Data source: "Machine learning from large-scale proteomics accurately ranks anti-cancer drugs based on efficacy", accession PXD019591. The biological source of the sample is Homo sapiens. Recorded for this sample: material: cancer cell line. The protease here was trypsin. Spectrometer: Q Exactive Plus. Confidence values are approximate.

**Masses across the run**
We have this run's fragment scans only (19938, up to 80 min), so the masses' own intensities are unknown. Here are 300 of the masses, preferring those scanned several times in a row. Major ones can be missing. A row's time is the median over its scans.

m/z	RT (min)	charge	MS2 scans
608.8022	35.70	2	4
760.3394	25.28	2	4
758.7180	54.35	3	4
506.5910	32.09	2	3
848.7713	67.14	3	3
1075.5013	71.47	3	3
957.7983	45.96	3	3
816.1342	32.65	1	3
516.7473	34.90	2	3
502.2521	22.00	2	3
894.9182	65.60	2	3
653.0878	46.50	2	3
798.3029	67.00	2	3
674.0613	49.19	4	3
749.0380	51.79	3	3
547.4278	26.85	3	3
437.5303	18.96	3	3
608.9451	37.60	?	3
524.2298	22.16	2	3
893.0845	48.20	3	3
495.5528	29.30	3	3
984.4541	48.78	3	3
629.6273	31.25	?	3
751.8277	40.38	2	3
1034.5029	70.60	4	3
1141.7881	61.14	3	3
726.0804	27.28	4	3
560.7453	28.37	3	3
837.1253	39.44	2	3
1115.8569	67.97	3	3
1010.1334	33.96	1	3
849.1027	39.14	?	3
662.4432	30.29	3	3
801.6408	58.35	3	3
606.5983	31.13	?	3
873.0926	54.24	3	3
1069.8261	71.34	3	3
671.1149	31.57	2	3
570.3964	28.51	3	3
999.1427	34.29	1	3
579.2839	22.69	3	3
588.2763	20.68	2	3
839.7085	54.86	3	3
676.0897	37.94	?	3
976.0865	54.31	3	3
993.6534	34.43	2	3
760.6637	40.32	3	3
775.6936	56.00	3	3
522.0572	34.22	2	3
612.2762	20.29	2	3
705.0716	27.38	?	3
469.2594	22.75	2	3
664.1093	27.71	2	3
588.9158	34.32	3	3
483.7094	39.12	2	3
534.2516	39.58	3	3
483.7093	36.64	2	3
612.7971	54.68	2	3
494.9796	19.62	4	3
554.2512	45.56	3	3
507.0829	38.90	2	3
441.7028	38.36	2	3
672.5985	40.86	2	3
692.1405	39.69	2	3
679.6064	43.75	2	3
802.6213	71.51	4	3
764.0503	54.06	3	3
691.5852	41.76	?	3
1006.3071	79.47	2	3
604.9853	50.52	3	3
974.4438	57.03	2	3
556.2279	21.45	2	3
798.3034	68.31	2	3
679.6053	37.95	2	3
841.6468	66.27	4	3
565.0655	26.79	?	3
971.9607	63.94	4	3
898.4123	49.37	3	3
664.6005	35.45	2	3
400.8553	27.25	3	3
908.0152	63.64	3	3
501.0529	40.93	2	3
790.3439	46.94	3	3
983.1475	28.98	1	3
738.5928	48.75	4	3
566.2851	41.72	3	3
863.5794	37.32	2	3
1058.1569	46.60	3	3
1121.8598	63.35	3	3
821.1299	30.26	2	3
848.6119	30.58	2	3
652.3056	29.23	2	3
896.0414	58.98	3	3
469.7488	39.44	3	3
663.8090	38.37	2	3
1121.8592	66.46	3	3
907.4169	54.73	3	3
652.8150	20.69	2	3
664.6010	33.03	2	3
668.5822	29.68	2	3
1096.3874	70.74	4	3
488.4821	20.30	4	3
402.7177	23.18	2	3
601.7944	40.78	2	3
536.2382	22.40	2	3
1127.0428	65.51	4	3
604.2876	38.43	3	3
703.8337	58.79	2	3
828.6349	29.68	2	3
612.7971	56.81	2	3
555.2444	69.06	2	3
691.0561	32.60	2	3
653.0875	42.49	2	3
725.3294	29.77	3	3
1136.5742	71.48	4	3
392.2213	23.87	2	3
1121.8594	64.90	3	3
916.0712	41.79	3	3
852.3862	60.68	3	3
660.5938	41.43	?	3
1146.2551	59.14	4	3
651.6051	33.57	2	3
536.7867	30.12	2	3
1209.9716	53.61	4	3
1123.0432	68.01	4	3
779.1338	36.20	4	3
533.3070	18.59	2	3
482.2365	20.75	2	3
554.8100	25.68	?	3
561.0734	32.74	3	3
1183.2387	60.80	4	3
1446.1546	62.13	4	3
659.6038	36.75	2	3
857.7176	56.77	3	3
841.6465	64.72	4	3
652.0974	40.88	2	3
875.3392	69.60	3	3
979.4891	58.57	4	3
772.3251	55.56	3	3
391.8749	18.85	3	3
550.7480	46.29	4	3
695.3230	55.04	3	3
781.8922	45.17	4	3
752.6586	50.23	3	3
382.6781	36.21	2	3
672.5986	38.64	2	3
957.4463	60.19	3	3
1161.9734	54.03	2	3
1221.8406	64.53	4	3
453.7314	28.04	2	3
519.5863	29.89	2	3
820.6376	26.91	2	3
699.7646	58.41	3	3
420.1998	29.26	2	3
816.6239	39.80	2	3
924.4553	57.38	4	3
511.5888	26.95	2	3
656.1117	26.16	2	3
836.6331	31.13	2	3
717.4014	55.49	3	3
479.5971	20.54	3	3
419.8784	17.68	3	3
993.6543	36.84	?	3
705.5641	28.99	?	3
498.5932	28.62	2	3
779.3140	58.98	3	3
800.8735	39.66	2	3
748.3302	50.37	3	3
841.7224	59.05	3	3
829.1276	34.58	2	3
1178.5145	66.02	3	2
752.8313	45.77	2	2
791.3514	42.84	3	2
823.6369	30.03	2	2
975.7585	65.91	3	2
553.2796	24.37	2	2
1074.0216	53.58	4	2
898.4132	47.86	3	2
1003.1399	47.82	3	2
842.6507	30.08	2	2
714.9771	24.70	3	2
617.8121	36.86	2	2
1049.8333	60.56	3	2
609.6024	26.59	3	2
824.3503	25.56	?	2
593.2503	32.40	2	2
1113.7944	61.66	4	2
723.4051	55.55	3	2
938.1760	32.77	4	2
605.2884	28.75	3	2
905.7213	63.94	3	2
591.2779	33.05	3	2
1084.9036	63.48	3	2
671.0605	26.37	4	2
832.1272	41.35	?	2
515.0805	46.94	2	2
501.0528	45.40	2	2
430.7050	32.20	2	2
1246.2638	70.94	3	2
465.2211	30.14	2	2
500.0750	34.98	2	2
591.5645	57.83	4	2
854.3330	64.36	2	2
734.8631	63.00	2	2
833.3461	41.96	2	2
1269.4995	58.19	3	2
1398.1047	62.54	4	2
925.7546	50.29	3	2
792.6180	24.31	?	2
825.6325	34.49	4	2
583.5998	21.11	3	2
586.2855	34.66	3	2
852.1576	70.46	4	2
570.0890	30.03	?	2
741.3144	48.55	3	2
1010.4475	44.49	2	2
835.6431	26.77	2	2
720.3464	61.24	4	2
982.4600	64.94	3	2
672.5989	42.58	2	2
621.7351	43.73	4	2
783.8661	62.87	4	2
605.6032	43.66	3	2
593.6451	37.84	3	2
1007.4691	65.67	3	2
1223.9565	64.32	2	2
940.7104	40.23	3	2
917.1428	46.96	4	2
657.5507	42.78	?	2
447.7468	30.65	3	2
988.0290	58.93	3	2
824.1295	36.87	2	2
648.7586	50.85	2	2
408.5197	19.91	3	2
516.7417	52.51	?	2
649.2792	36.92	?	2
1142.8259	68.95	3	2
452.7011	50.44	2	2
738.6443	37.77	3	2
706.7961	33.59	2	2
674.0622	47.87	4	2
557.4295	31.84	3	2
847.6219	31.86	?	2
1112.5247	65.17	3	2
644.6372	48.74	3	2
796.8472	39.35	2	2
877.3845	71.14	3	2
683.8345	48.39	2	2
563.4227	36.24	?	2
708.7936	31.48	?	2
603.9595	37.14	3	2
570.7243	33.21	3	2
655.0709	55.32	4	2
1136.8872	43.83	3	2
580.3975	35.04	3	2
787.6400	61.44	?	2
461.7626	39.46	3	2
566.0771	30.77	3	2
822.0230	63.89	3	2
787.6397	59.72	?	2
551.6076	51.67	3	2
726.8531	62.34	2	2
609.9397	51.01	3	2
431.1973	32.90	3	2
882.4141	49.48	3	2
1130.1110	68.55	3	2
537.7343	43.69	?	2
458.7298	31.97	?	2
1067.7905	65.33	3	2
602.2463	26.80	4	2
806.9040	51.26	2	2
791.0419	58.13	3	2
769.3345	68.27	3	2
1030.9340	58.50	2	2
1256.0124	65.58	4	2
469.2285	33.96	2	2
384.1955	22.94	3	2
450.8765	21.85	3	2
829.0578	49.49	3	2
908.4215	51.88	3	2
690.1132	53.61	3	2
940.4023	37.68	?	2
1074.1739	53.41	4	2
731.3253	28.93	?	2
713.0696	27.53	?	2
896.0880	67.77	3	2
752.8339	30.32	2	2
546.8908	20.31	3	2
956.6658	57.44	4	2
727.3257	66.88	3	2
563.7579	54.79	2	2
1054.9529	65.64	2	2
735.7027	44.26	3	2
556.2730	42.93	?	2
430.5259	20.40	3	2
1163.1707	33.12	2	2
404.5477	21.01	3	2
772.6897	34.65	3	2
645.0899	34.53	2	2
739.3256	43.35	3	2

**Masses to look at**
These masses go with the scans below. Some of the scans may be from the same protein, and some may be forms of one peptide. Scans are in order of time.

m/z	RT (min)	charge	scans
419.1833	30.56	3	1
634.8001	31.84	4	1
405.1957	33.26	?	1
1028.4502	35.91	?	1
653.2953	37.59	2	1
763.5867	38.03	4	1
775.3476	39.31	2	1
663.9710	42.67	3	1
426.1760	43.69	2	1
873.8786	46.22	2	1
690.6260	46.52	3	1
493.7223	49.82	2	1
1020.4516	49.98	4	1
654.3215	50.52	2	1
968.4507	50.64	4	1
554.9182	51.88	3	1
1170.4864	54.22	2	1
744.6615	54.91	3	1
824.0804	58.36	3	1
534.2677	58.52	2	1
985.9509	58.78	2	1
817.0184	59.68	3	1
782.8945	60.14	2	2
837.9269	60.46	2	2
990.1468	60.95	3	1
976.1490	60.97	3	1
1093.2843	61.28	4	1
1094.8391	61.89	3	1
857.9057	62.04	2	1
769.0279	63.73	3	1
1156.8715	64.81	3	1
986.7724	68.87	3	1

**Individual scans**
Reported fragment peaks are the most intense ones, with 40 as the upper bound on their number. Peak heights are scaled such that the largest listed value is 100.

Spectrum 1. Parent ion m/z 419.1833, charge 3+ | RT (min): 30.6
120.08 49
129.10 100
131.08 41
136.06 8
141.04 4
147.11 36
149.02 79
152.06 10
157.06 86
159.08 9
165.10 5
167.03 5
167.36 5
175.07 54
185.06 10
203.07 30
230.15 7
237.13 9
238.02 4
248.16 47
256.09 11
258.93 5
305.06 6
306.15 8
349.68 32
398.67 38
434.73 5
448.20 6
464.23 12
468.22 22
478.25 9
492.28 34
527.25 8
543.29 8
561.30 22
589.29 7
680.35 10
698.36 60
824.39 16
Peak assignments: 147.11 = y1+ +K | 248.16 = y2+ +T | 492.28 = y4+ +PF | 398.67 = y6++ +HS[Phospho] | 448.20 = y7++ +V | 527.25 = y9++ +SA | 203.07 = b2+ +SD | 129.10 = y1-H2O+ | 230.15 = y2-H2O+ | 561.30 = y5-H3PO4+ | 698.36 = y6-H3PO4+ | 349.68 = y6-H3PO4++ | 434.73 = y8-H3PO4++ | 478.25 = y9-H3PO4++ | 185.06 = b2-H2O+ | 175.07 = a2+ | 131.08 = SA-CO internal | 159.08 = SA internal | 237.13 = VH internal | 305.06 = HS[Phospho] internal | 120.08 = immonium F
Interpretation: SDSAVHS[Phospho]PFTK
Match probability: 0.99
Alternative assignments: none in contention

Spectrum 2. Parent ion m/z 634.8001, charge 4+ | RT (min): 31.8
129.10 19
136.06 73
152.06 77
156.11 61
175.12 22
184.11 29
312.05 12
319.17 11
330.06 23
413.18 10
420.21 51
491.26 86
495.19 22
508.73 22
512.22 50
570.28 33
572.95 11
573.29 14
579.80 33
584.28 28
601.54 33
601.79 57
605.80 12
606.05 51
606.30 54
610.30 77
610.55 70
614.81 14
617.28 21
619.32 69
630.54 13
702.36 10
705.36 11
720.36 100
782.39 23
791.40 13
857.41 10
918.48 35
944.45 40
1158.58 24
Peak assignments: none
Interpretation: unknown

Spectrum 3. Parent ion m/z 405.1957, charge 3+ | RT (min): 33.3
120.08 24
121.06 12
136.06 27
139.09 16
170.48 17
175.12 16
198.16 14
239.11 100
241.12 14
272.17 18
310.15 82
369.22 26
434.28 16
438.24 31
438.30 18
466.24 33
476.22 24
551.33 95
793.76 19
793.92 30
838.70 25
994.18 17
Peak assignments: 175.12 = y1+ +R | 272.17 = y2+ +P | 369.22 = y3+ +P | 239.11 = b2+ +TH | 310.15 = b3+ +A | 438.24 = y4-H3PO4+ | 551.33 = y5-H3PO4+ | 476.22 = b5-H2O+
Interpretation: THAPSALS[Phospho]PPR
Match probability: 0.99
Alternative assignments: none in contention

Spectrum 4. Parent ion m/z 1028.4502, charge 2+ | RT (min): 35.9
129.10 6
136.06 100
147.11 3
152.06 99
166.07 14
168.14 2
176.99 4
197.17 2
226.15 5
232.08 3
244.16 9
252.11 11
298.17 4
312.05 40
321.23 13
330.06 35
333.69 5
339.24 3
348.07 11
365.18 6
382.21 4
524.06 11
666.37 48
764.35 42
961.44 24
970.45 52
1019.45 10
Peak assignments: 147.11 = y1+ +K | 244.16 = y2+ +P | 226.15 = b2+ +KP | 339.24 = b3+ +L | 129.10 = y1-H2O+ | 321.23 = b3-H2O+ | 1019.45 = p-H2O++
Interpretation: KPLSLAGDEETEC[Carbamidomethyl]QS[Phospho]SPK
Match probability: 0.25
Alternative assignments: KPLSLAGDEETEC[Carbamidomethyl]QSS[Phospho]PK, probability 0.20; KPLSLAGDEET[Phospho]EC[Carbamidomethyl]QSSPK, probability 0.10; KPLS[Phospho]LAGDEETEC[Carbamidomethyl]QSSPK, probability 0.05; other, probability 0.40
The fragments leave the site open.

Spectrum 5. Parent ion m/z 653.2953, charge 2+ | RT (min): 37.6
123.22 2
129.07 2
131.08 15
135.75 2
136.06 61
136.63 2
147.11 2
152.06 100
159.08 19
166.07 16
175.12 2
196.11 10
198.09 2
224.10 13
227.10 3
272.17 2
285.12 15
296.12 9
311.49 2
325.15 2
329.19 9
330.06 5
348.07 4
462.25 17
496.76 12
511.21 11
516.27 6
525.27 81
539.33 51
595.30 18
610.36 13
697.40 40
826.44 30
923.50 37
Peak assignments: none
Interpretation: unassigned

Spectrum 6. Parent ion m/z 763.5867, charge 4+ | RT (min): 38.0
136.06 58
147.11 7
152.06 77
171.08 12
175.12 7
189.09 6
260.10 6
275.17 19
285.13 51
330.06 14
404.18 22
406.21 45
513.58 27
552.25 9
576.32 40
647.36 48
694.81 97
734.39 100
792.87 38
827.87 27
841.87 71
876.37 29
Peak assignments: 147.11 = y1+ +K | 275.17 = y2+ +Q | 406.21 = y3+ +M | 576.32 = y5+ +AV | 647.36 = y6+ +A | 734.39 = y7+ +S | 285.13 = b2+ +HF | 841.87 = b14++ | 404.18 = b3-H2O+ | 552.25 = b9-H2O++ | 694.81 = b12-H3PO4++ | 792.87 = b14-H3PO4++ | 876.37 = b15-H2O++ | 171.08 = ST-H2O internal | 189.09 = ST internal | 260.10 = MQ internal
Interpretation: HFHASQC[Carbamidomethyl]PRPTS[Phospho]PVSTDSNMSAAVMQK
Match probability: 0.60
Alternative assignments: HFHAS[Phospho]QC[Carbamidomethyl]PRPTSPVSTDSNMSAAVMQK, probability 0.20; HFHASQC[Carbamidomethyl]PRPT[Phospho]SPVSTDSNMSAAVMQK, probability 0.10
The fragments leave the site open.

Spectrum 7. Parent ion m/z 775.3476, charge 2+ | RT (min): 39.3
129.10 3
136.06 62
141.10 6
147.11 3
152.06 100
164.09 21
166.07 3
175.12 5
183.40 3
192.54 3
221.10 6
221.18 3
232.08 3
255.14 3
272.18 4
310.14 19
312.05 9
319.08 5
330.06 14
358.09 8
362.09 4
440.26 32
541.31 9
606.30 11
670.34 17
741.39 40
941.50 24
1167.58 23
Peak assignments: 175.12 = y1+ +R | 440.26 = y4+ +PPA | 541.31 = y5+ +T | 670.34 = y6+ +E | 741.39 = y7+ +A | 941.50 = y9+ +SI | 1167.58 = y11+ +PE
Interpretation: SNT[Phospho]PESIAETPPAR
Match probability: 0.60
Alternative assignments: S[Phospho]NTPESIAETPPAR, probability 0.35
The fragments leave the site open.

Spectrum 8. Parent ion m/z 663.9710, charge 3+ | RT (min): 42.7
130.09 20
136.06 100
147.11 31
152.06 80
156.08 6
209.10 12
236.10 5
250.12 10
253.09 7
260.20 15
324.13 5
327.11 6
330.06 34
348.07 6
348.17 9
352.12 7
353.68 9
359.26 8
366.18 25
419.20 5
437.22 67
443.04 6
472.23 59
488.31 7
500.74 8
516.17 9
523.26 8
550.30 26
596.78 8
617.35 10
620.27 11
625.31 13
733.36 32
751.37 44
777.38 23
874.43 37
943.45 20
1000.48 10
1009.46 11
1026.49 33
Peak assignments: 147.11 = y1+ +K | 260.20 = y2+ +I | 359.26 = y3+ +V | 488.31 = y4+ +E | 617.35 = y5+ +E | 777.38 = y6+ +C[Carbamidomethyl] | 874.43 = y7+ +P | 620.27 = y10++ +PTS[Phospho] | 366.18 = b3+ +LDH | 437.22 = b4+ +A | 550.30 = b5+ +L | 751.37 = b7+ +NS | 130.09 = y1-NH3+ | 943.45 = y8-H3PO4+ | 472.23 = y8-H3PO4++ | 348.17 = b3-H2O+ | 419.20 = b4-H2O+ | 733.36 = b7-H2O+ | 209.10 = HA internal | 253.09 = DH internal | 324.13 = DHA internal | 516.17 = PC[Carbamidomethyl]EE internal
Interpretation: LDHALNSPTS[Phospho]PC[Carbamidomethyl]EEVIK
Match probability: 0.98
Alternative assignments: none in contention

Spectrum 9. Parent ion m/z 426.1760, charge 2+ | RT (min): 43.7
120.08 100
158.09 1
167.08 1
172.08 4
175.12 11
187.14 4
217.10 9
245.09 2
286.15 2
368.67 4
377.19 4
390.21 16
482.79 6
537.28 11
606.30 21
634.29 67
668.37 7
Peak assignments: 175.12 = y1+ +R | 390.21 = y4+ +ASG | 537.28 = y5+ +F | 158.09 = y1-NH3+ | 217.10 = b2-H3PO4+ | 377.19 = p-H3PO4++ | 120.08 = immonium F
Interpretation: S[Phospho]FFASGR
Match probability: 0.95
Alternative assignments: none in contention

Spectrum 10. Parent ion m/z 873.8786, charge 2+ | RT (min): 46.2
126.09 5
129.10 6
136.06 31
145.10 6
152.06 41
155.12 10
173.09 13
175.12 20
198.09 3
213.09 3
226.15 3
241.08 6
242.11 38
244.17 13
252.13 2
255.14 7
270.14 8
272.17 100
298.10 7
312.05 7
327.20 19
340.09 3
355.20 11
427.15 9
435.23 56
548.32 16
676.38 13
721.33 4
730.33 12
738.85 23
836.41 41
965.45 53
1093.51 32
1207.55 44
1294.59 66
Peak assignments: 175.12 = y1+ +R | 272.17 = y2+ +P | 435.23 = y3+ +Y | 548.32 = y4+ +L | 676.38 = y5+ +Q | 836.41 = y6+ +C[Carbamidomethyl] | 965.45 = y7+ +E | 1093.51 = y8+ +Q | 1207.55 = y9+ +N | 1294.59 = y10+ +S | 173.09 = b2+ +TA | 340.09 = b3+ +S[Phospho] | 255.14 = y2-NH3+ | 738.85 = y12-H3PO4++ | 242.11 = b3-H3PO4+ | 355.20 = b4-H3PO4+ | 145.10 = a2+
Interpretation: TAS[Phospho]LSNQEC[Carbamidomethyl]QLYPR
Match probability: 0.99
Alternative assignments: none in contention

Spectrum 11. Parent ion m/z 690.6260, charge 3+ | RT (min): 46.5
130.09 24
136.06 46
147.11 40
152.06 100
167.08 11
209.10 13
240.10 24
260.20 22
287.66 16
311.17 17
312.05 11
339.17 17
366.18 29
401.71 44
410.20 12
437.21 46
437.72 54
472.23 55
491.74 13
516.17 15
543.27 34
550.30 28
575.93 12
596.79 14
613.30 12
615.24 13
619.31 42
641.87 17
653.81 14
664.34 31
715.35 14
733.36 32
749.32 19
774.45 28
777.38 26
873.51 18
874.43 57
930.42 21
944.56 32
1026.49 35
Against scan 8, this peptide measures about 79.97 Da heavier. Recurring here: that scan's b3+, b4+, b5+, y1+, y2+, y6+ and y7+.
Peak assignments: 147.11 = y1+ +K | 260.20 = y2+ +I | 777.38 = y6+ | 874.43 = y7+ +P | 437.72 = y7++ | 366.18 = b3+ +LDH | 437.21 = b4+ +A | 550.30 = b5+ +L | 664.34 = b6+ +N | 130.09 = y1-NH3+ | 472.23 = y8-H3PO4++ | 733.36 = b7-H3PO4+ | 209.10 = HA internal | 516.17 = PC[Carbamidomethyl]EE internal | 615.24 = PC[Carbamidomethyl]EEV internal
Interpretation: LDHALNS[Phospho]PTS[Phospho]PC[Carbamidomethyl]EEVIK
Match probability: 0.85
Alternative assignments: LDHALNS[Phospho]PT[Phospho]SPC[Carbamidomethyl]EEVIK, probability 0.10
The fragments leave the site open.

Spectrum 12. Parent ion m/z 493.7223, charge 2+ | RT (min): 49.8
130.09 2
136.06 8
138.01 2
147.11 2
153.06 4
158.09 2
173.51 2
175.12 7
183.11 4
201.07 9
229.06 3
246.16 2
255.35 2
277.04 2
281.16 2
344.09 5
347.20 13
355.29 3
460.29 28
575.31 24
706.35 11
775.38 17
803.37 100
Peak assignments: 175.12 = y1+ +R | 246.16 = y2+ +A | 347.20 = y3+ +T | 460.29 = y4+ +L | 575.31 = y5+ +D | 706.35 = y6+ +M | 158.09 = y1-NH3+ | 775.38 = y7-H3PO4+ | 183.11 = b2-H3PO4+
Interpretation: LS[Phospho]MDLTAR
Match probability: 0.99
Alternative assignments: none in contention

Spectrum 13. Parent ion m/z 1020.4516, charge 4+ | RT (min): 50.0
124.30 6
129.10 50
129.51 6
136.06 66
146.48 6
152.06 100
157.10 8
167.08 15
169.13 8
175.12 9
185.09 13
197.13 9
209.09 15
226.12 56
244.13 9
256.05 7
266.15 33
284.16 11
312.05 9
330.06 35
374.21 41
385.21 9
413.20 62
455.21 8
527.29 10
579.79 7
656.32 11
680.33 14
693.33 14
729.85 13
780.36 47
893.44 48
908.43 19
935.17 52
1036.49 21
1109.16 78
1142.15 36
Peak assignments: 175.12 = y1+ +R | 374.21 = y3+ +QA | 693.33 = y6+ +GFD | 780.36 = y7+ +S | 893.44 = y8+ +L | 579.79 = y10++ +HQ | 680.33 = y12++ +SN | 729.85 = y13++ +V | 244.13 = b2+ +DK | 527.29 = b5+ +PSV | 656.32 = b6+ +E | 908.43 = y17-H3PO4++ | 226.12 = b2-H2O+ | 266.15 = PSV-H2O internal | 284.16 = PSV internal | 413.20 = PSVE internal | 455.21 = EPVE internal
Interpretation: DKPSVEPVEEYDYEDLKESS[Phospho]NSVSNHQLSGFDQAR
Match probability: 0.20
Alternative assignments: DKPSVEPVEEYDYEDLKESSNS[Phospho]VSNHQLSGFDQAR, probability 0.20; DKPSVEPVEEYDYEDLKES[Phospho]SNSVSNHQLSGFDQAR, probability 0.20; DKPSVEPVEEY[Phospho]DYEDLKESSNSVSNHQLSGFDQAR, probability 0.10; other, probability 0.30
The fragments leave the site open.

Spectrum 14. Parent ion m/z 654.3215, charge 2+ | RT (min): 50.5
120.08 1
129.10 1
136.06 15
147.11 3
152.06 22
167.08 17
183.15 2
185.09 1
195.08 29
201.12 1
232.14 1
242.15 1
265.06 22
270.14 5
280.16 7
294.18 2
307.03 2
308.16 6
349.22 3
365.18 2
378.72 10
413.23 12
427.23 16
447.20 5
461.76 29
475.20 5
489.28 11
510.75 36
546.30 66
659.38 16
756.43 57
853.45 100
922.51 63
Peak assignments: 232.14 = y2+ +GR | 489.28 = y5+ +GSL | 546.30 = y6+ +G | 659.38 = y7+ +I | 756.43 = y8+ +P | 378.72 = y8++ | 510.75 = y10++ +PS[Phospho] | 413.23 = y9-H3PO4++ | 922.51 = y10-H3PO4+ | 461.76 = y10-H3PO4++ | 270.14 = b3-H2O+ | 201.12 = SI internal | 265.06 = PS[Phospho] internal | 475.20 = IPS[Phospho]P internal
Interpretation: SSIPS[Phospho]PIGGSLGR
Match probability: 0.99
Alternative assignments: none in contention

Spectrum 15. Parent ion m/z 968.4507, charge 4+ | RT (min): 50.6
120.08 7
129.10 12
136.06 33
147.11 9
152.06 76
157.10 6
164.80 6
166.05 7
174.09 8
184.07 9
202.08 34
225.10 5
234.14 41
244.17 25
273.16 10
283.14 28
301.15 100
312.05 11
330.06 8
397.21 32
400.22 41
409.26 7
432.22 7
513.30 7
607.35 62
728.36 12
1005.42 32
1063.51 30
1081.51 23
Peak assignments: 147.11 = y1+ +K | 234.14 = y2+ +S | 397.21 = y3+ +Y | 607.35 = y5+ +PL | 1005.42 = y9+ | 202.08 = b2+ +NS | 301.15 = b3+ +V | 400.22 = b4+ +V | 513.30 = b5+ +I | 129.10 = y1-H2O+ | 1081.51 = y11-H3PO4+ | 184.07 = b2-H2O+ | 283.14 = b3-H2O+ | 174.09 = a2+ | 273.16 = a3+ | 157.10 = GV internal
Interpretation: NSVVISNPHATMTQQGNLDSPSGSGVLSSGSSS[Phospho]PLYSK
Match probability: 0.60
Alternative assignments: NSVVISNPHATMTQQGNLDSPSGSGVLSSGSS[Phospho]SPLYSK, probability 0.15; NSVVISNPHATMTQQGNLDSPSGSGVLSSGS[Phospho]SSPLYSK, probability 0.15; other, probability 0.10
The fragments leave the site open.

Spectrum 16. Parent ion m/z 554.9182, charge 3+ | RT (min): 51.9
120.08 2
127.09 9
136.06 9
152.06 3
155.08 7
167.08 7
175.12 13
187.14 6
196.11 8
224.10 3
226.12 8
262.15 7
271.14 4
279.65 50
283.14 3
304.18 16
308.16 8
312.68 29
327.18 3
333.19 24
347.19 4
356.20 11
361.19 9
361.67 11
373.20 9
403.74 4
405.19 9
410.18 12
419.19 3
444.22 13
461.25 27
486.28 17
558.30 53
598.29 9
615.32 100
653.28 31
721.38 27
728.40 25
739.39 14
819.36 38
Peak assignments: 175.12 = y1+ +R | 262.15 = y2+ +S | 333.19 = y3+ +A | 461.25 = y4+ +Q | 558.30 = y5+ +P | 279.65 = y5++ | 615.32 = y6+ +G | 308.16 = y6++ | 728.40 = y7+ +L | 304.18 = b2+ +RF | 444.22 = y4-NH3+ | 271.14 = y5-NH3++ | 598.29 = y6-NH3+ | 373.20 = b3-H3PO4+ | 486.28 = b4-H3PO4+ | 653.28 = b5-H3PO4+ | 419.19 = b7-H3PO4++ | 127.09 = GP-CO internal | 155.08 = GP internal | 226.12 = PQ internal | 283.14 = GPQ internal | 120.08 = immonium F
Interpretation: RFS[Phospho]LS[Phospho]PSLGPQASR
Match probability: 0.95
Alternative assignments: none in contention

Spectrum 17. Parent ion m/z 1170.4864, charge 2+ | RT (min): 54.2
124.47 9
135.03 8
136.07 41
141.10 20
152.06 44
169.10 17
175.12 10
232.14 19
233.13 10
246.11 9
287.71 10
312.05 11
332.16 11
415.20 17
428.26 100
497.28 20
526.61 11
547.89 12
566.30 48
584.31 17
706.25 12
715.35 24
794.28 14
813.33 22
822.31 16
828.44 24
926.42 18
Peak assignments: 175.12 = y1+ +R | 232.14 = y2+ +G | 428.26 = y4+ +PV | 813.33 = y7+ +MSS[Phospho] | 926.42 = y8+ +L | 169.10 = b2+ +AP | 332.16 = b3+ +Y | 822.31 = b8+ | 497.28 = y5-H3PO4+ | 584.31 = y6-H3PO4+ | 715.35 = y7-H3PO4+ | 828.44 = y8-H3PO4+ | 415.20 = b4-H2O+ | 141.10 = a2+
Interpretation: APYTC[Carbamidomethyl]GGDSDQYVLMSS[Phospho]PVGR
Match probability: 0.98
Alternative assignments: none in contention

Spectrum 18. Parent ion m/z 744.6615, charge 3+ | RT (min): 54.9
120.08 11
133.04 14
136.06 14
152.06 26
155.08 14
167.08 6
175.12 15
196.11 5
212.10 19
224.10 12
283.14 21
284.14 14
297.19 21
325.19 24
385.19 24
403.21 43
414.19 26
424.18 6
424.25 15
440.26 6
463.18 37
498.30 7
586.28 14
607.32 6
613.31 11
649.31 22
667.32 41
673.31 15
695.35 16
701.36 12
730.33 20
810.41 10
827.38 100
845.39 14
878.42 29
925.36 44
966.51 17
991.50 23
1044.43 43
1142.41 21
Peak assignments: 175.12 = y1+ +R | 403.21 = y3+ +PM | 925.36 = y9+ | 463.18 = y9++ | 1142.41 = y11+ +GC[Carbamidomethyl] | 284.14 = b2+ +PW | 385.19 = b3+ +T | 667.32 = b6+ +PGQ | 878.42 = b9+ +PGG | 991.50 = b10+ +L | 586.28 = y6-H3PO4+ | 673.31 = y7-H3PO4+ | 730.33 = y8-H3PO4+ | 827.38 = y9-H3PO4+ | 414.19 = y9-H3PO4++ | 1044.43 = y11-H3PO4+ | 649.31 = b6-H2O+ | 155.08 = PG internal | 212.10 = PGG internal | 283.14 = PGQ internal | 325.19 = PGGL internal | 424.25 = PGGLV internal | 133.04 = immonium C(cam)
Interpretation: PWTPGQPGGLVGC[Carbamidomethyl]PGSGGS[Phospho]PMR
Match probability: 0.98
Alternative assignments: none in contention

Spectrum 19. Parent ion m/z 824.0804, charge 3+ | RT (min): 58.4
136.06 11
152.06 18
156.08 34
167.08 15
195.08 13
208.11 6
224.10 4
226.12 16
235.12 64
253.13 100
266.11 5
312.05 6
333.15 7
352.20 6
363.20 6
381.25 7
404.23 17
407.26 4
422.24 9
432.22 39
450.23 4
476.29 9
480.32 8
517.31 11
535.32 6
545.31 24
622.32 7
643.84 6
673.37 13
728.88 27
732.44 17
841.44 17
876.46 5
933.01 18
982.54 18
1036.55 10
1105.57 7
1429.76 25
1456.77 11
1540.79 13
Peak assignments: 156.08 = y1+ +H | 253.13 = y2+ +P | 352.20 = y3+ +V | 732.44 = y7+ | 1456.77 = y14+ | 728.88 = y14++ | 841.44 = y17++ +GPA | 235.12 = y2-H2O+ | 450.23 = b5-H3PO4+ | 226.12 = GPA internal | 381.25 = PGLL internal | 407.26 = PPVL internal | 480.32 = PGLLV internal | 535.32 = PPVLQ internal
Interpretation: SS[Phospho]PPVLQGPAPAGFSQHPGLLVPH
Match probability: 0.55
Alternative assignments: S[Phospho]SPPVLQGPAPAGFSQHPGLLVPH, probability 0.35
The fragments leave the site open.

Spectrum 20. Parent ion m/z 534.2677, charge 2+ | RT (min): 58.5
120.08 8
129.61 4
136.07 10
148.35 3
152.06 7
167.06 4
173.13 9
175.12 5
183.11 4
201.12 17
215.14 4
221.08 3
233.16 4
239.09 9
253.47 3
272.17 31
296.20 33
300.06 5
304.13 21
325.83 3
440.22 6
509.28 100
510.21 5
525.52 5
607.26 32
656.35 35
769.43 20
Peak assignments: 175.12 = y1+ +R | 272.17 = y2+ +P | 510.21 = y4+ +AS[Phospho] | 607.26 = y5+ +P | 304.13 = y5++ | 201.12 = b2+ +LS | 509.28 = y5-H3PO4+ | 656.35 = y6-H3PO4+ | 769.43 = y7-H3PO4+ | 183.11 = b2-H2O+ | 296.20 = b3-H2O+ | 173.13 = a2+ | 120.08 = immonium F
Interpretation: LSLFPAS[Phospho]PR
Match probability: 0.99
Alternative assignments: none in contention

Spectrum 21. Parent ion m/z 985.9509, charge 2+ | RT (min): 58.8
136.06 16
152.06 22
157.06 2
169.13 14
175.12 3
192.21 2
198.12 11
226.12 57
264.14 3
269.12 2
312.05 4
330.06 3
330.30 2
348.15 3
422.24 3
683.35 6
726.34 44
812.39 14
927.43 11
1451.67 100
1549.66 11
Peak assignments: 175.12 = y1+ +R | 683.35 = y5+ | 812.39 = y6+ +E | 927.43 = y7+ +D | 1549.66 = y13+ | 422.24 = b4+ | 1451.67 = y13-H3PO4+ | 726.34 = y13-H3PO4++ | 169.13 = a2+ | 198.12 = PQ-CO internal | 226.12 = PQ internal
Interpretation: PVPQPS[Phospho]SASLDEYTLMR
Match probability: 0.40
Alternative assignments: PVPQPSS[Phospho]ASLDEYTLMR, probability 0.25; PVPQPSSAS[Phospho]LDEYTLMR, probability 0.20
The fragments leave the site open.

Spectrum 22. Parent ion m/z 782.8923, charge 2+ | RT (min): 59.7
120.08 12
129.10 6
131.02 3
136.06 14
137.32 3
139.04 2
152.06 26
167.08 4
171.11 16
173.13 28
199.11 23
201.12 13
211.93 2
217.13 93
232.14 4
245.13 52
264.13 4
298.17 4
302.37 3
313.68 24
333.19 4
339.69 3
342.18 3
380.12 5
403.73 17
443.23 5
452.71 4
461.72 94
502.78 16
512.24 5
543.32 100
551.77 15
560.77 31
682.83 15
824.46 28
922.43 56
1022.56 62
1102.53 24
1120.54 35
Peak assignments: 232.14 = y2+ +GR | 333.19 = y3+ +T | 543.32 = y5+ +PL | 922.43 = y8+ +PTT[Phospho] | 461.72 = y8++ | 512.24 = y9++ +T | 1120.54 = y10+ +P | 560.77 = y10++ | 682.83 = y12++ +PF | 201.12 = b2+ +SI | 298.17 = b3+ +P | 824.46 = y8-H3PO4+ | 452.71 = y8-H2O++ | 1022.56 = y10-H3PO4+ | 1102.53 = y10-H2O+ | 551.77 = y10-H2O++ | 173.13 = a2+ | 171.11 = PT-CO internal | 199.11 = PT internal | 217.13 = PF-CO internal | 245.13 = PF internal | 342.18 = PFP internal | 443.23 = PFPT internal | 120.08 = immonium F
Interpretation: SIPFPTPTT[Phospho]PLTGR
Match probability: 0.85
Alternative assignments: SIPFPTPT[Phospho]TPLTGR, probability 0.10
The fragments leave the site open.

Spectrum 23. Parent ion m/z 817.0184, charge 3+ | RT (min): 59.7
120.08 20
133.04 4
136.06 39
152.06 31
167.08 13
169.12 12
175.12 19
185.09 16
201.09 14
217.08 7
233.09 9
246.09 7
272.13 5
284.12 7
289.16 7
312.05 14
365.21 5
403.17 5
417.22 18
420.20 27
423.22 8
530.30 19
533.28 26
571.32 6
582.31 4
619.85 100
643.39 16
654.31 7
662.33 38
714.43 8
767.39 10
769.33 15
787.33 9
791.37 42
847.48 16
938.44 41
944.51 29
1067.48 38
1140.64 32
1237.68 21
Peak assignments: 175.12 = y1+ +R | 289.16 = y2+ +N | 420.20 = y3+ +M | 533.28 = y4+ +I | 662.33 = y5+ +E | 791.37 = y6+ +E | 938.44 = y7+ +F | 1067.48 = y8+ +E | 272.13 = y2-NH3+ | 403.17 = y3-NH3+ | 787.33 = b7-H3PO4+ | 233.09 = a2+ | 120.08 = immonium F
Interpretation: EMDTART[Phospho]PLSEAEFEEIMNR
Match probability: 0.60
Alternative assignments: EMDT[Phospho]ARTPLSEAEFEEIMNR, probability 0.25; EMDTARTPLS[Phospho]EAEFEEIMNR, probability 0.10
The fragments leave the site open.

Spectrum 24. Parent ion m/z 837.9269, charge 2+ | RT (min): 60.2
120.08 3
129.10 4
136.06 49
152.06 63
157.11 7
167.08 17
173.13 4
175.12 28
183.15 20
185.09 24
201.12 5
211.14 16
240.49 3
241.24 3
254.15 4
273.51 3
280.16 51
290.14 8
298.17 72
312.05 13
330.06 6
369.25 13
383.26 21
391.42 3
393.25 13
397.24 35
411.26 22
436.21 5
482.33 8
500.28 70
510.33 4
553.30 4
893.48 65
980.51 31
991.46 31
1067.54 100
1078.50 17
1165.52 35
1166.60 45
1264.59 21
Peak assignments: 175.12 = y1+ +R | 290.14 = y2+ +D | 500.28 = y4+ +PL | 991.46 = y8+ | 1165.52 = y10+ +SS | 1264.59 = y11+ +V | 211.14 = b2+ +IP | 298.17 = b3+ +S | 411.26 = b4+ +I | 510.33 = b5+ +V | 893.48 = y8-H3PO4+ | 980.51 = y9-H3PO4+ | 1067.54 = y10-H3PO4+ | 1166.60 = y11-H3PO4+ | 280.16 = b3-H2O+ | 393.25 = b4-H2O+ | 183.15 = a2+ | 383.26 = a4+ | 482.33 = a5+ | 167.08 = PS-H2O internal | 173.13 = SI-CO internal | 185.09 = PS internal | 201.12 = SI internal | 397.24 = PSIV internal
Interpretation: IPSIVSSPLNS[Phospho]PLDR
Match probability: 0.99
Alternative assignments: none in contention

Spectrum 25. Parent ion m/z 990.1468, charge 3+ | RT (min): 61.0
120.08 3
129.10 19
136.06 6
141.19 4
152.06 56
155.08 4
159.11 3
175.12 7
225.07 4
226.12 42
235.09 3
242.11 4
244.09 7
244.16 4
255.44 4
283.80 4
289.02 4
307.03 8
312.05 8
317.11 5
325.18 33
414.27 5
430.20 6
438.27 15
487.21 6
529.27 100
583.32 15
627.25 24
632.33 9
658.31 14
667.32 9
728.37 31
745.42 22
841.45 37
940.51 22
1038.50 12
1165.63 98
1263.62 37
Peak assignments: 175.12 = y1+ +R | 627.25 = y5+ | 1038.50 = y9+ | 1263.62 = y11+ +PQ | 632.33 = b5+ | 745.42 = b6+ +L | 667.32 = b11++ | 529.27 = y5-H3PO4+ | 728.37 = y7-H3PO4+ | 841.45 = y8-H3PO4+ | 940.51 = y9-H3PO4+ | 1165.63 = y11-H3PO4+ | 583.32 = y11-H3PO4++ | 658.31 = b11-H2O++ | 226.12 = PQ internal | 244.09 = QD internal | 325.18 = PQV internal | 438.27 = LPQV internal | 120.08 = immonium F
Interpretation: KFQDLLSEENESTALPQVLAQPS[Phospho]TSR
Match probability: 0.45
Alternative assignments: KFQDLLSEENESTALPQVLAQPSTS[Phospho]R, probability 0.30; KFQDLLSEENESTALPQVLAQPST[Phospho]SR, probability 0.15
The fragments leave the site open.

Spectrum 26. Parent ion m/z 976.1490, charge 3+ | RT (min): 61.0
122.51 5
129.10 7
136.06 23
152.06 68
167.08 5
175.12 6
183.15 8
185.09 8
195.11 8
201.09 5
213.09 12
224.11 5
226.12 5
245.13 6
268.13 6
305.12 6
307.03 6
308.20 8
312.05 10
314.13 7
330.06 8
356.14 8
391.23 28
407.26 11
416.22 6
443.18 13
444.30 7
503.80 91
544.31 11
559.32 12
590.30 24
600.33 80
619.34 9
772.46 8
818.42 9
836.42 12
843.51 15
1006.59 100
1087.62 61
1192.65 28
Peak assignments: 600.33 = y5+ | 1006.59 = y9+ | 503.80 = y9++ | 185.09 = b2+ +SP | 314.13 = b3+ +E | 443.18 = b4+ +E | 129.10 = y1-H2O+ | 167.08 = b2-H2O+ | 195.11 = PP internal | 213.09 = PD internal | 308.20 = PPI internal | 407.26 = PPIV internal | 619.34 = PPIVPD internal
Interpretation: SPEEPSTPGTVVSS[Phospho]PSISTPPIVPDIQK
Match probability: 0.15
Alternative assignments: SPEEPST[Phospho]PGTVVSSPSISTPPIVPDIQK, probability 0.15; SPEEPSTPGTVVSSPSIS[Phospho]TPPIVPDIQK, probability 0.05; SPEEPS[Phospho]TPGTVVSSPSISTPPIVPDIQK, probability 0.05; other, probability 0.60
The fragments leave the site open.

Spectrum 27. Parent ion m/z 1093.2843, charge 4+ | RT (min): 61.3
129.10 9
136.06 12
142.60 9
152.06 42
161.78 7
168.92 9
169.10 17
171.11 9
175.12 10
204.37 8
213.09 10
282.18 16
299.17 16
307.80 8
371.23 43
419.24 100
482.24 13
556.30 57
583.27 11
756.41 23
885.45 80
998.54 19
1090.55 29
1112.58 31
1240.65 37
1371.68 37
Peak assignments: 175.12 = y1+ +R | 419.24 = y3+ +PF | 556.30 = y4+ +H | 756.41 = y6+ +TV | 885.45 = y7+ +E | 998.54 = y8+ +I | 1112.58 = y9+ +N | 1240.65 = y10+ +Q | 1371.68 = y11+ +M | 1090.55 = y18++ | 171.11 = b2+ +VA | 299.17 = b3+ +Q | 482.24 = b5-H3PO4+ | 583.27 = PLQED internal
Interpretation: VAQNS[Phospho]PSVENIQTSQAEQAKPLQEDILMQNIETVHPFR
Match probability: 0.65
Alternative assignments: VAQNSPSVENIQTS[Phospho]QAEQAKPLQEDILMQNIETVHPFR, probability 0.10; VAQNSPS[Phospho]VENIQTSQAEQAKPLQEDILMQNIETVHPFR, probability 0.05; VAQNSPSVENIQT[Phospho]SQAEQAKPLQEDILMQNIETVHPFR, probability 0.05
The fragments leave the site open.

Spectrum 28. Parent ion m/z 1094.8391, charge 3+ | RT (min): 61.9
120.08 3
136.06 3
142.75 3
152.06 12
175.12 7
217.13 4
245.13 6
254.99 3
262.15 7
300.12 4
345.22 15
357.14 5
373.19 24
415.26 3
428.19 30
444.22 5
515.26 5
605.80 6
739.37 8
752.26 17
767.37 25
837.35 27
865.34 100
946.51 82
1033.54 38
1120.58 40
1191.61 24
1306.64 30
Peak assignments: 175.12 = y1+ +R | 345.22 = y3+ +GL | 946.51 = y9+ | 1033.54 = y10+ +S | 1120.58 = y11+ +S | 1191.61 = y12+ +A | 1306.64 = y13+ +D | 752.26 = b6+ | 865.34 = b7+ +I | 428.19 = b4-H3PO4+ | 767.37 = b7-H3PO4+ | 605.80 = b11-H3PO4++ | 837.35 = a7+ | 217.13 = PF-CO internal | 245.13 = PF internal | 357.14 = GPSD internal | 373.19 = PFQ internal | 444.22 = PFQA internal | 120.08 = immonium F
Interpretation: RSDS[Phospho]PEIPFQAAAGPSDGLDASSPGNSFVGLR
Match probability: 0.75
Alternative assignments: RS[Phospho]DSPEIPFQAAAGPSDGLDASSPGNSFVGLR, probability 0.15
The fragments leave the site open.

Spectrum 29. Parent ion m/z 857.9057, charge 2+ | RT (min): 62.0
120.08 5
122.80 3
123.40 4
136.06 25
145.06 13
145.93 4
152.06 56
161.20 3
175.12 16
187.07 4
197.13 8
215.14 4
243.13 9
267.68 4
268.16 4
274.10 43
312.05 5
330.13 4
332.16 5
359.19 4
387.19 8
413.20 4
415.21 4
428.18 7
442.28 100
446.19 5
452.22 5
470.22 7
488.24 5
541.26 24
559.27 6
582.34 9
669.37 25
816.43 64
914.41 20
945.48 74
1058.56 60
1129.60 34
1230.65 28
Peak assignments: 175.12 = y1+ +R | 442.28 = y4+ +PGL | 914.41 = y8+ | 145.06 = b2+ +SG | 274.10 = b3+ +E | 387.19 = b4+ +L | 488.24 = b5+ +T | 559.27 = b6+ +A | 582.34 = y6-H3PO4+ | 669.37 = y7-H3PO4+ | 816.43 = y8-H3PO4+ | 945.48 = y9-H3PO4+ | 1058.56 = y10-H3PO4+ | 1129.60 = y11-H3PO4+ | 1230.65 = y12-H3PO4+ | 470.22 = b5-H2O+ | 541.26 = b6-H2O+ | 359.19 = a4+ | 187.07 = GE internal | 197.13 = LT-H2O internal | 215.14 = LT internal | 243.13 = EL internal | 268.16 = PGL internal | 120.08 = immonium F
Interpretation: SGELTALEFSAS[Phospho]PGLR
Match probability: 0.95
Alternative assignments: none in contention

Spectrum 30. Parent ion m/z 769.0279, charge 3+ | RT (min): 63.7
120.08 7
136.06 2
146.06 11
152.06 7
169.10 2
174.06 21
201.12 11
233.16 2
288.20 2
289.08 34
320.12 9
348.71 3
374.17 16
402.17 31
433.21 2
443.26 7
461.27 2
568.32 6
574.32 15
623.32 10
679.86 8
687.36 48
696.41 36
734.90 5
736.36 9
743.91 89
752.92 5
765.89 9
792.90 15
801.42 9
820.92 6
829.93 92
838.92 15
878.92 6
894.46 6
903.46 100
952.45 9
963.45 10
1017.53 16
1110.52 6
Peak assignments: 443.26 = y5+ | 696.41 = y7+ +PR | 348.71 = y7++ | 623.32 = y11++ | 736.36 = y13++ +PE | 792.90 = y14++ +L | 878.92 = y16++ +GD | 952.45 = y17++ +F | 174.06 = b1+ +[Acetyl]-M | 289.08 = b2+ +D | 402.17 = b3+ +L | 461.27 = y9-H3PO4++ | 574.32 = y11-H3PO4++ | 687.36 = y13-H3PO4++ | 743.91 = y14-H3PO4++ | 801.42 = y15-H3PO4++ | 829.93 = y16-H3PO4++ | 903.46 = y17-H3PO4++ | 1017.53 = y19-H3PO4++ | 146.06 = a1+ | 374.17 = a3+ | 169.10 = PA internal | 320.12 = FGD internal | 433.21 = DLFG internal | 120.08 = immonium F
Interpretation: [Acetyl]-MDLFGDLPEPERS[Phospho]PRPAAGK
Match probability: 0.99
Alternative assignments: none in contention

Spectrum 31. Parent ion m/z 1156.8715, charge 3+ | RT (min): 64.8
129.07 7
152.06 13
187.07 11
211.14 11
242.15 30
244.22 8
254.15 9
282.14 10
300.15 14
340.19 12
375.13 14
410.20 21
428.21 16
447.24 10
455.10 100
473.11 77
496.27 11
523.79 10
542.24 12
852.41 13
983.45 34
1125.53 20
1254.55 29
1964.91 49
Peak assignments: 447.24 = y3+ +HYK | 852.41 = y6+ +NYQ | 1125.53 = y8+ +C[Carbamidomethyl]L | 1254.55 = y9+ +E | 983.45 = y16++ | 187.07 = b2+ +EG | 300.15 = b3+ +L | 428.21 = b4+ +Q | 282.14 = b3-H2O+ | 410.20 = b4-H2O+ | 340.19 = PLE internal | 542.24 = PLESD internal
Interpretation: EGLQLPS[Phospho]PTATSQLPLESDAVEC[Carbamidomethyl]LNYQHYK
Match probability: 0.65
Alternative assignments: EGLQLPSPTATS[Phospho]QLPLESDAVEC[Carbamidomethyl]LNYQHYK, probability 0.10; EGLQLPSPTAT[Phospho]SQLPLESDAVEC[Carbamidomethyl]LNYQHYK, probability 0.05; EGLQLPSPT[Phospho]ATSQLPLESDAVEC[Carbamidomethyl]LNYQHYK, probability 0.05
The fragments leave the site open.

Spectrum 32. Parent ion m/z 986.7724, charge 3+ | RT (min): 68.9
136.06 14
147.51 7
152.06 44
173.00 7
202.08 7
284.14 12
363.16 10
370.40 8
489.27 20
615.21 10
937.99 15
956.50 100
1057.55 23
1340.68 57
Peak assignments: 489.27 = y5+ | 956.50 = y9+ | 1057.55 = y10+ +T | 1340.68 = y12+ +PW | 202.08 = b2+ +SN | 284.14 = PW internal
Interpretation: SNMTNFLC[Carbamidomethyl]PSS[Phospho]PTTPWTPELQGPTSK
Match probability: 0.30
Alternative assignments: SNMTNFLC[Carbamidomethyl]PSSPTT[Phospho]PWTPELQGPTSK, probability 0.10; SNMTNFLC[Carbamidomethyl]PS[Phospho]SPTTPWTPELQGPTSK, probability 0.10; SNMT[Phospho]NFLC[Carbamidomethyl]PSSPTTPWTPELQGPTSK, probability 0.05; other, probability 0.45
The fragments leave the site open.

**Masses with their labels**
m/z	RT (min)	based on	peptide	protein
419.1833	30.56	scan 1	SDSAVHS[Phospho]PFTK	UBAP2L
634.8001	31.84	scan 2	unknown	-
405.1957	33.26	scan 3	THAPSALS[Phospho]PPR	TNRC18
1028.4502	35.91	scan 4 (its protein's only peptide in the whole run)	KPLSLAGDEETEC[Carbamidomethyl]QS[Phospho]SPK (only a guess)	TRPT1, if the peptide is right (rests on one peptide)
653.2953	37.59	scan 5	unknown	-
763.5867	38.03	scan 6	HFHASQC[Carbamidomethyl]PRPTS[Phospho]PVSTDSNMSAAVMQK (site uncertain)	ROBO1
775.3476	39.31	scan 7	SNT[Phospho]PESIAETPPAR (site uncertain)	IRS2
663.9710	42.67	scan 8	LDHALNSPTS[Phospho]PC[Carbamidomethyl]EEVIK	PHYHIPL
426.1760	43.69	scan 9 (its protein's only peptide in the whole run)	S[Phospho]FFASGR	SLC25A15 (or a close relative) (rests on one peptide)
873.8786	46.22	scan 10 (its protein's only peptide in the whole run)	TAS[Phospho]LSNQEC[Carbamidomethyl]QLYPR	SNURF (rests on one peptide)
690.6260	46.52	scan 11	LDHALNS[Phospho]PTS[Phospho]PC[Carbamidomethyl]EEVIK (site uncertain)	PHYHIPL
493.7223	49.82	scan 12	LS[Phospho]MDLTAR	KIAA1671
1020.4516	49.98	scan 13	DKPSVEPVEEYDYEDLKESS[Phospho]NSVSNHQLSGFDQAR (only a guess)	HBS1L, if the peptide is right
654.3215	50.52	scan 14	SSIPS[Phospho]PIGGSLGR	SOX6
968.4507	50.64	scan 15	NSVVISNPHATMTQQGNLDSPSGSGVLSSGSSS[Phospho]PLYSK (site uncertain)	NAV2
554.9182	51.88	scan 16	RFS[Phospho]LS[Phospho]PSLGPQASR	FAM53C
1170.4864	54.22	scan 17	APYTC[Carbamidomethyl]GGDSDQYVLMSS[Phospho]PVGR	IRS2
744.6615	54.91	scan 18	PWTPGQPGGLVGC[Carbamidomethyl]PGSGGS[Phospho]PMR	IRS2
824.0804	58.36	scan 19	SS[Phospho]PPVLQGPAPAGFSQHPGLLVPH (site uncertain)	SEC16A
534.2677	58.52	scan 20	LSLFPAS[Phospho]PR	PHLDA2
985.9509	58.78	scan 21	PVPQPS[Phospho]SASLDEYTLMR (site uncertain)	IRS2
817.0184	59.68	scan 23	EMDTART[Phospho]PLSEAEFEEIMNR (site uncertain)	CPSF6
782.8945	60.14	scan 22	SIPFPTPTT[Phospho]PLTGR (site uncertain)	UBAP2L
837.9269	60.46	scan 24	IPSIVSSPLNS[Phospho]PLDR	NUP153
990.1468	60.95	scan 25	KFQDLLSEENESTALPQVLAQPS[Phospho]TSR (site uncertain)	CHEK2
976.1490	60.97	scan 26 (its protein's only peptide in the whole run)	SPEEPSTPGTVVSS[Phospho]PSISTPPIVPDIQK (only a guess)	PCF11, if the peptide is right (rests on one peptide)
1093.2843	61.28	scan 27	VAQNS[Phospho]PSVENIQTSQAEQAKPLQEDILMQNIETVHPFR (site uncertain)	PHF3
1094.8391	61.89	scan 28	RSDS[Phospho]PEIPFQAAAGPSDGLDASSPGNSFVGLR (site uncertain)	TP53BP1
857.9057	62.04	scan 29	SGELTALEFSAS[Phospho]PGLR	ARHGEF5
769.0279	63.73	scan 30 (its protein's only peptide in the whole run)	[Acetyl]-MDLFGDLPEPERS[Phospho]PRPAAGK	ILKAP (rests on one peptide)
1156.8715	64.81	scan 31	EGLQLPS[Phospho]PTATSQLPLESDAVEC[Carbamidomethyl]LNYQHYK (site uncertain)	HNRNPK
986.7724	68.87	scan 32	SNMTNFLC[Carbamidomethyl]PSS[Phospho]PTTPWTPELQGPTSK (only a guess)	ARHGEF5, if the peptide is right

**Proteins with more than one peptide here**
- Scans 1 and 22: 2 peptides of Ubiquitin-associated protein 2-like (UBAP2L, Q14157). These scans cover residues 410-420 and 836-849 of its 1087 residues.
- Scans 7, 17, 18 and 21: 4 peptides of Insulin receptor substrate 2 (IRS2, Q9Y4H2). These scans cover residues 518-531, 586-602, 812-832 and 1219-1240 of its 1338 residues.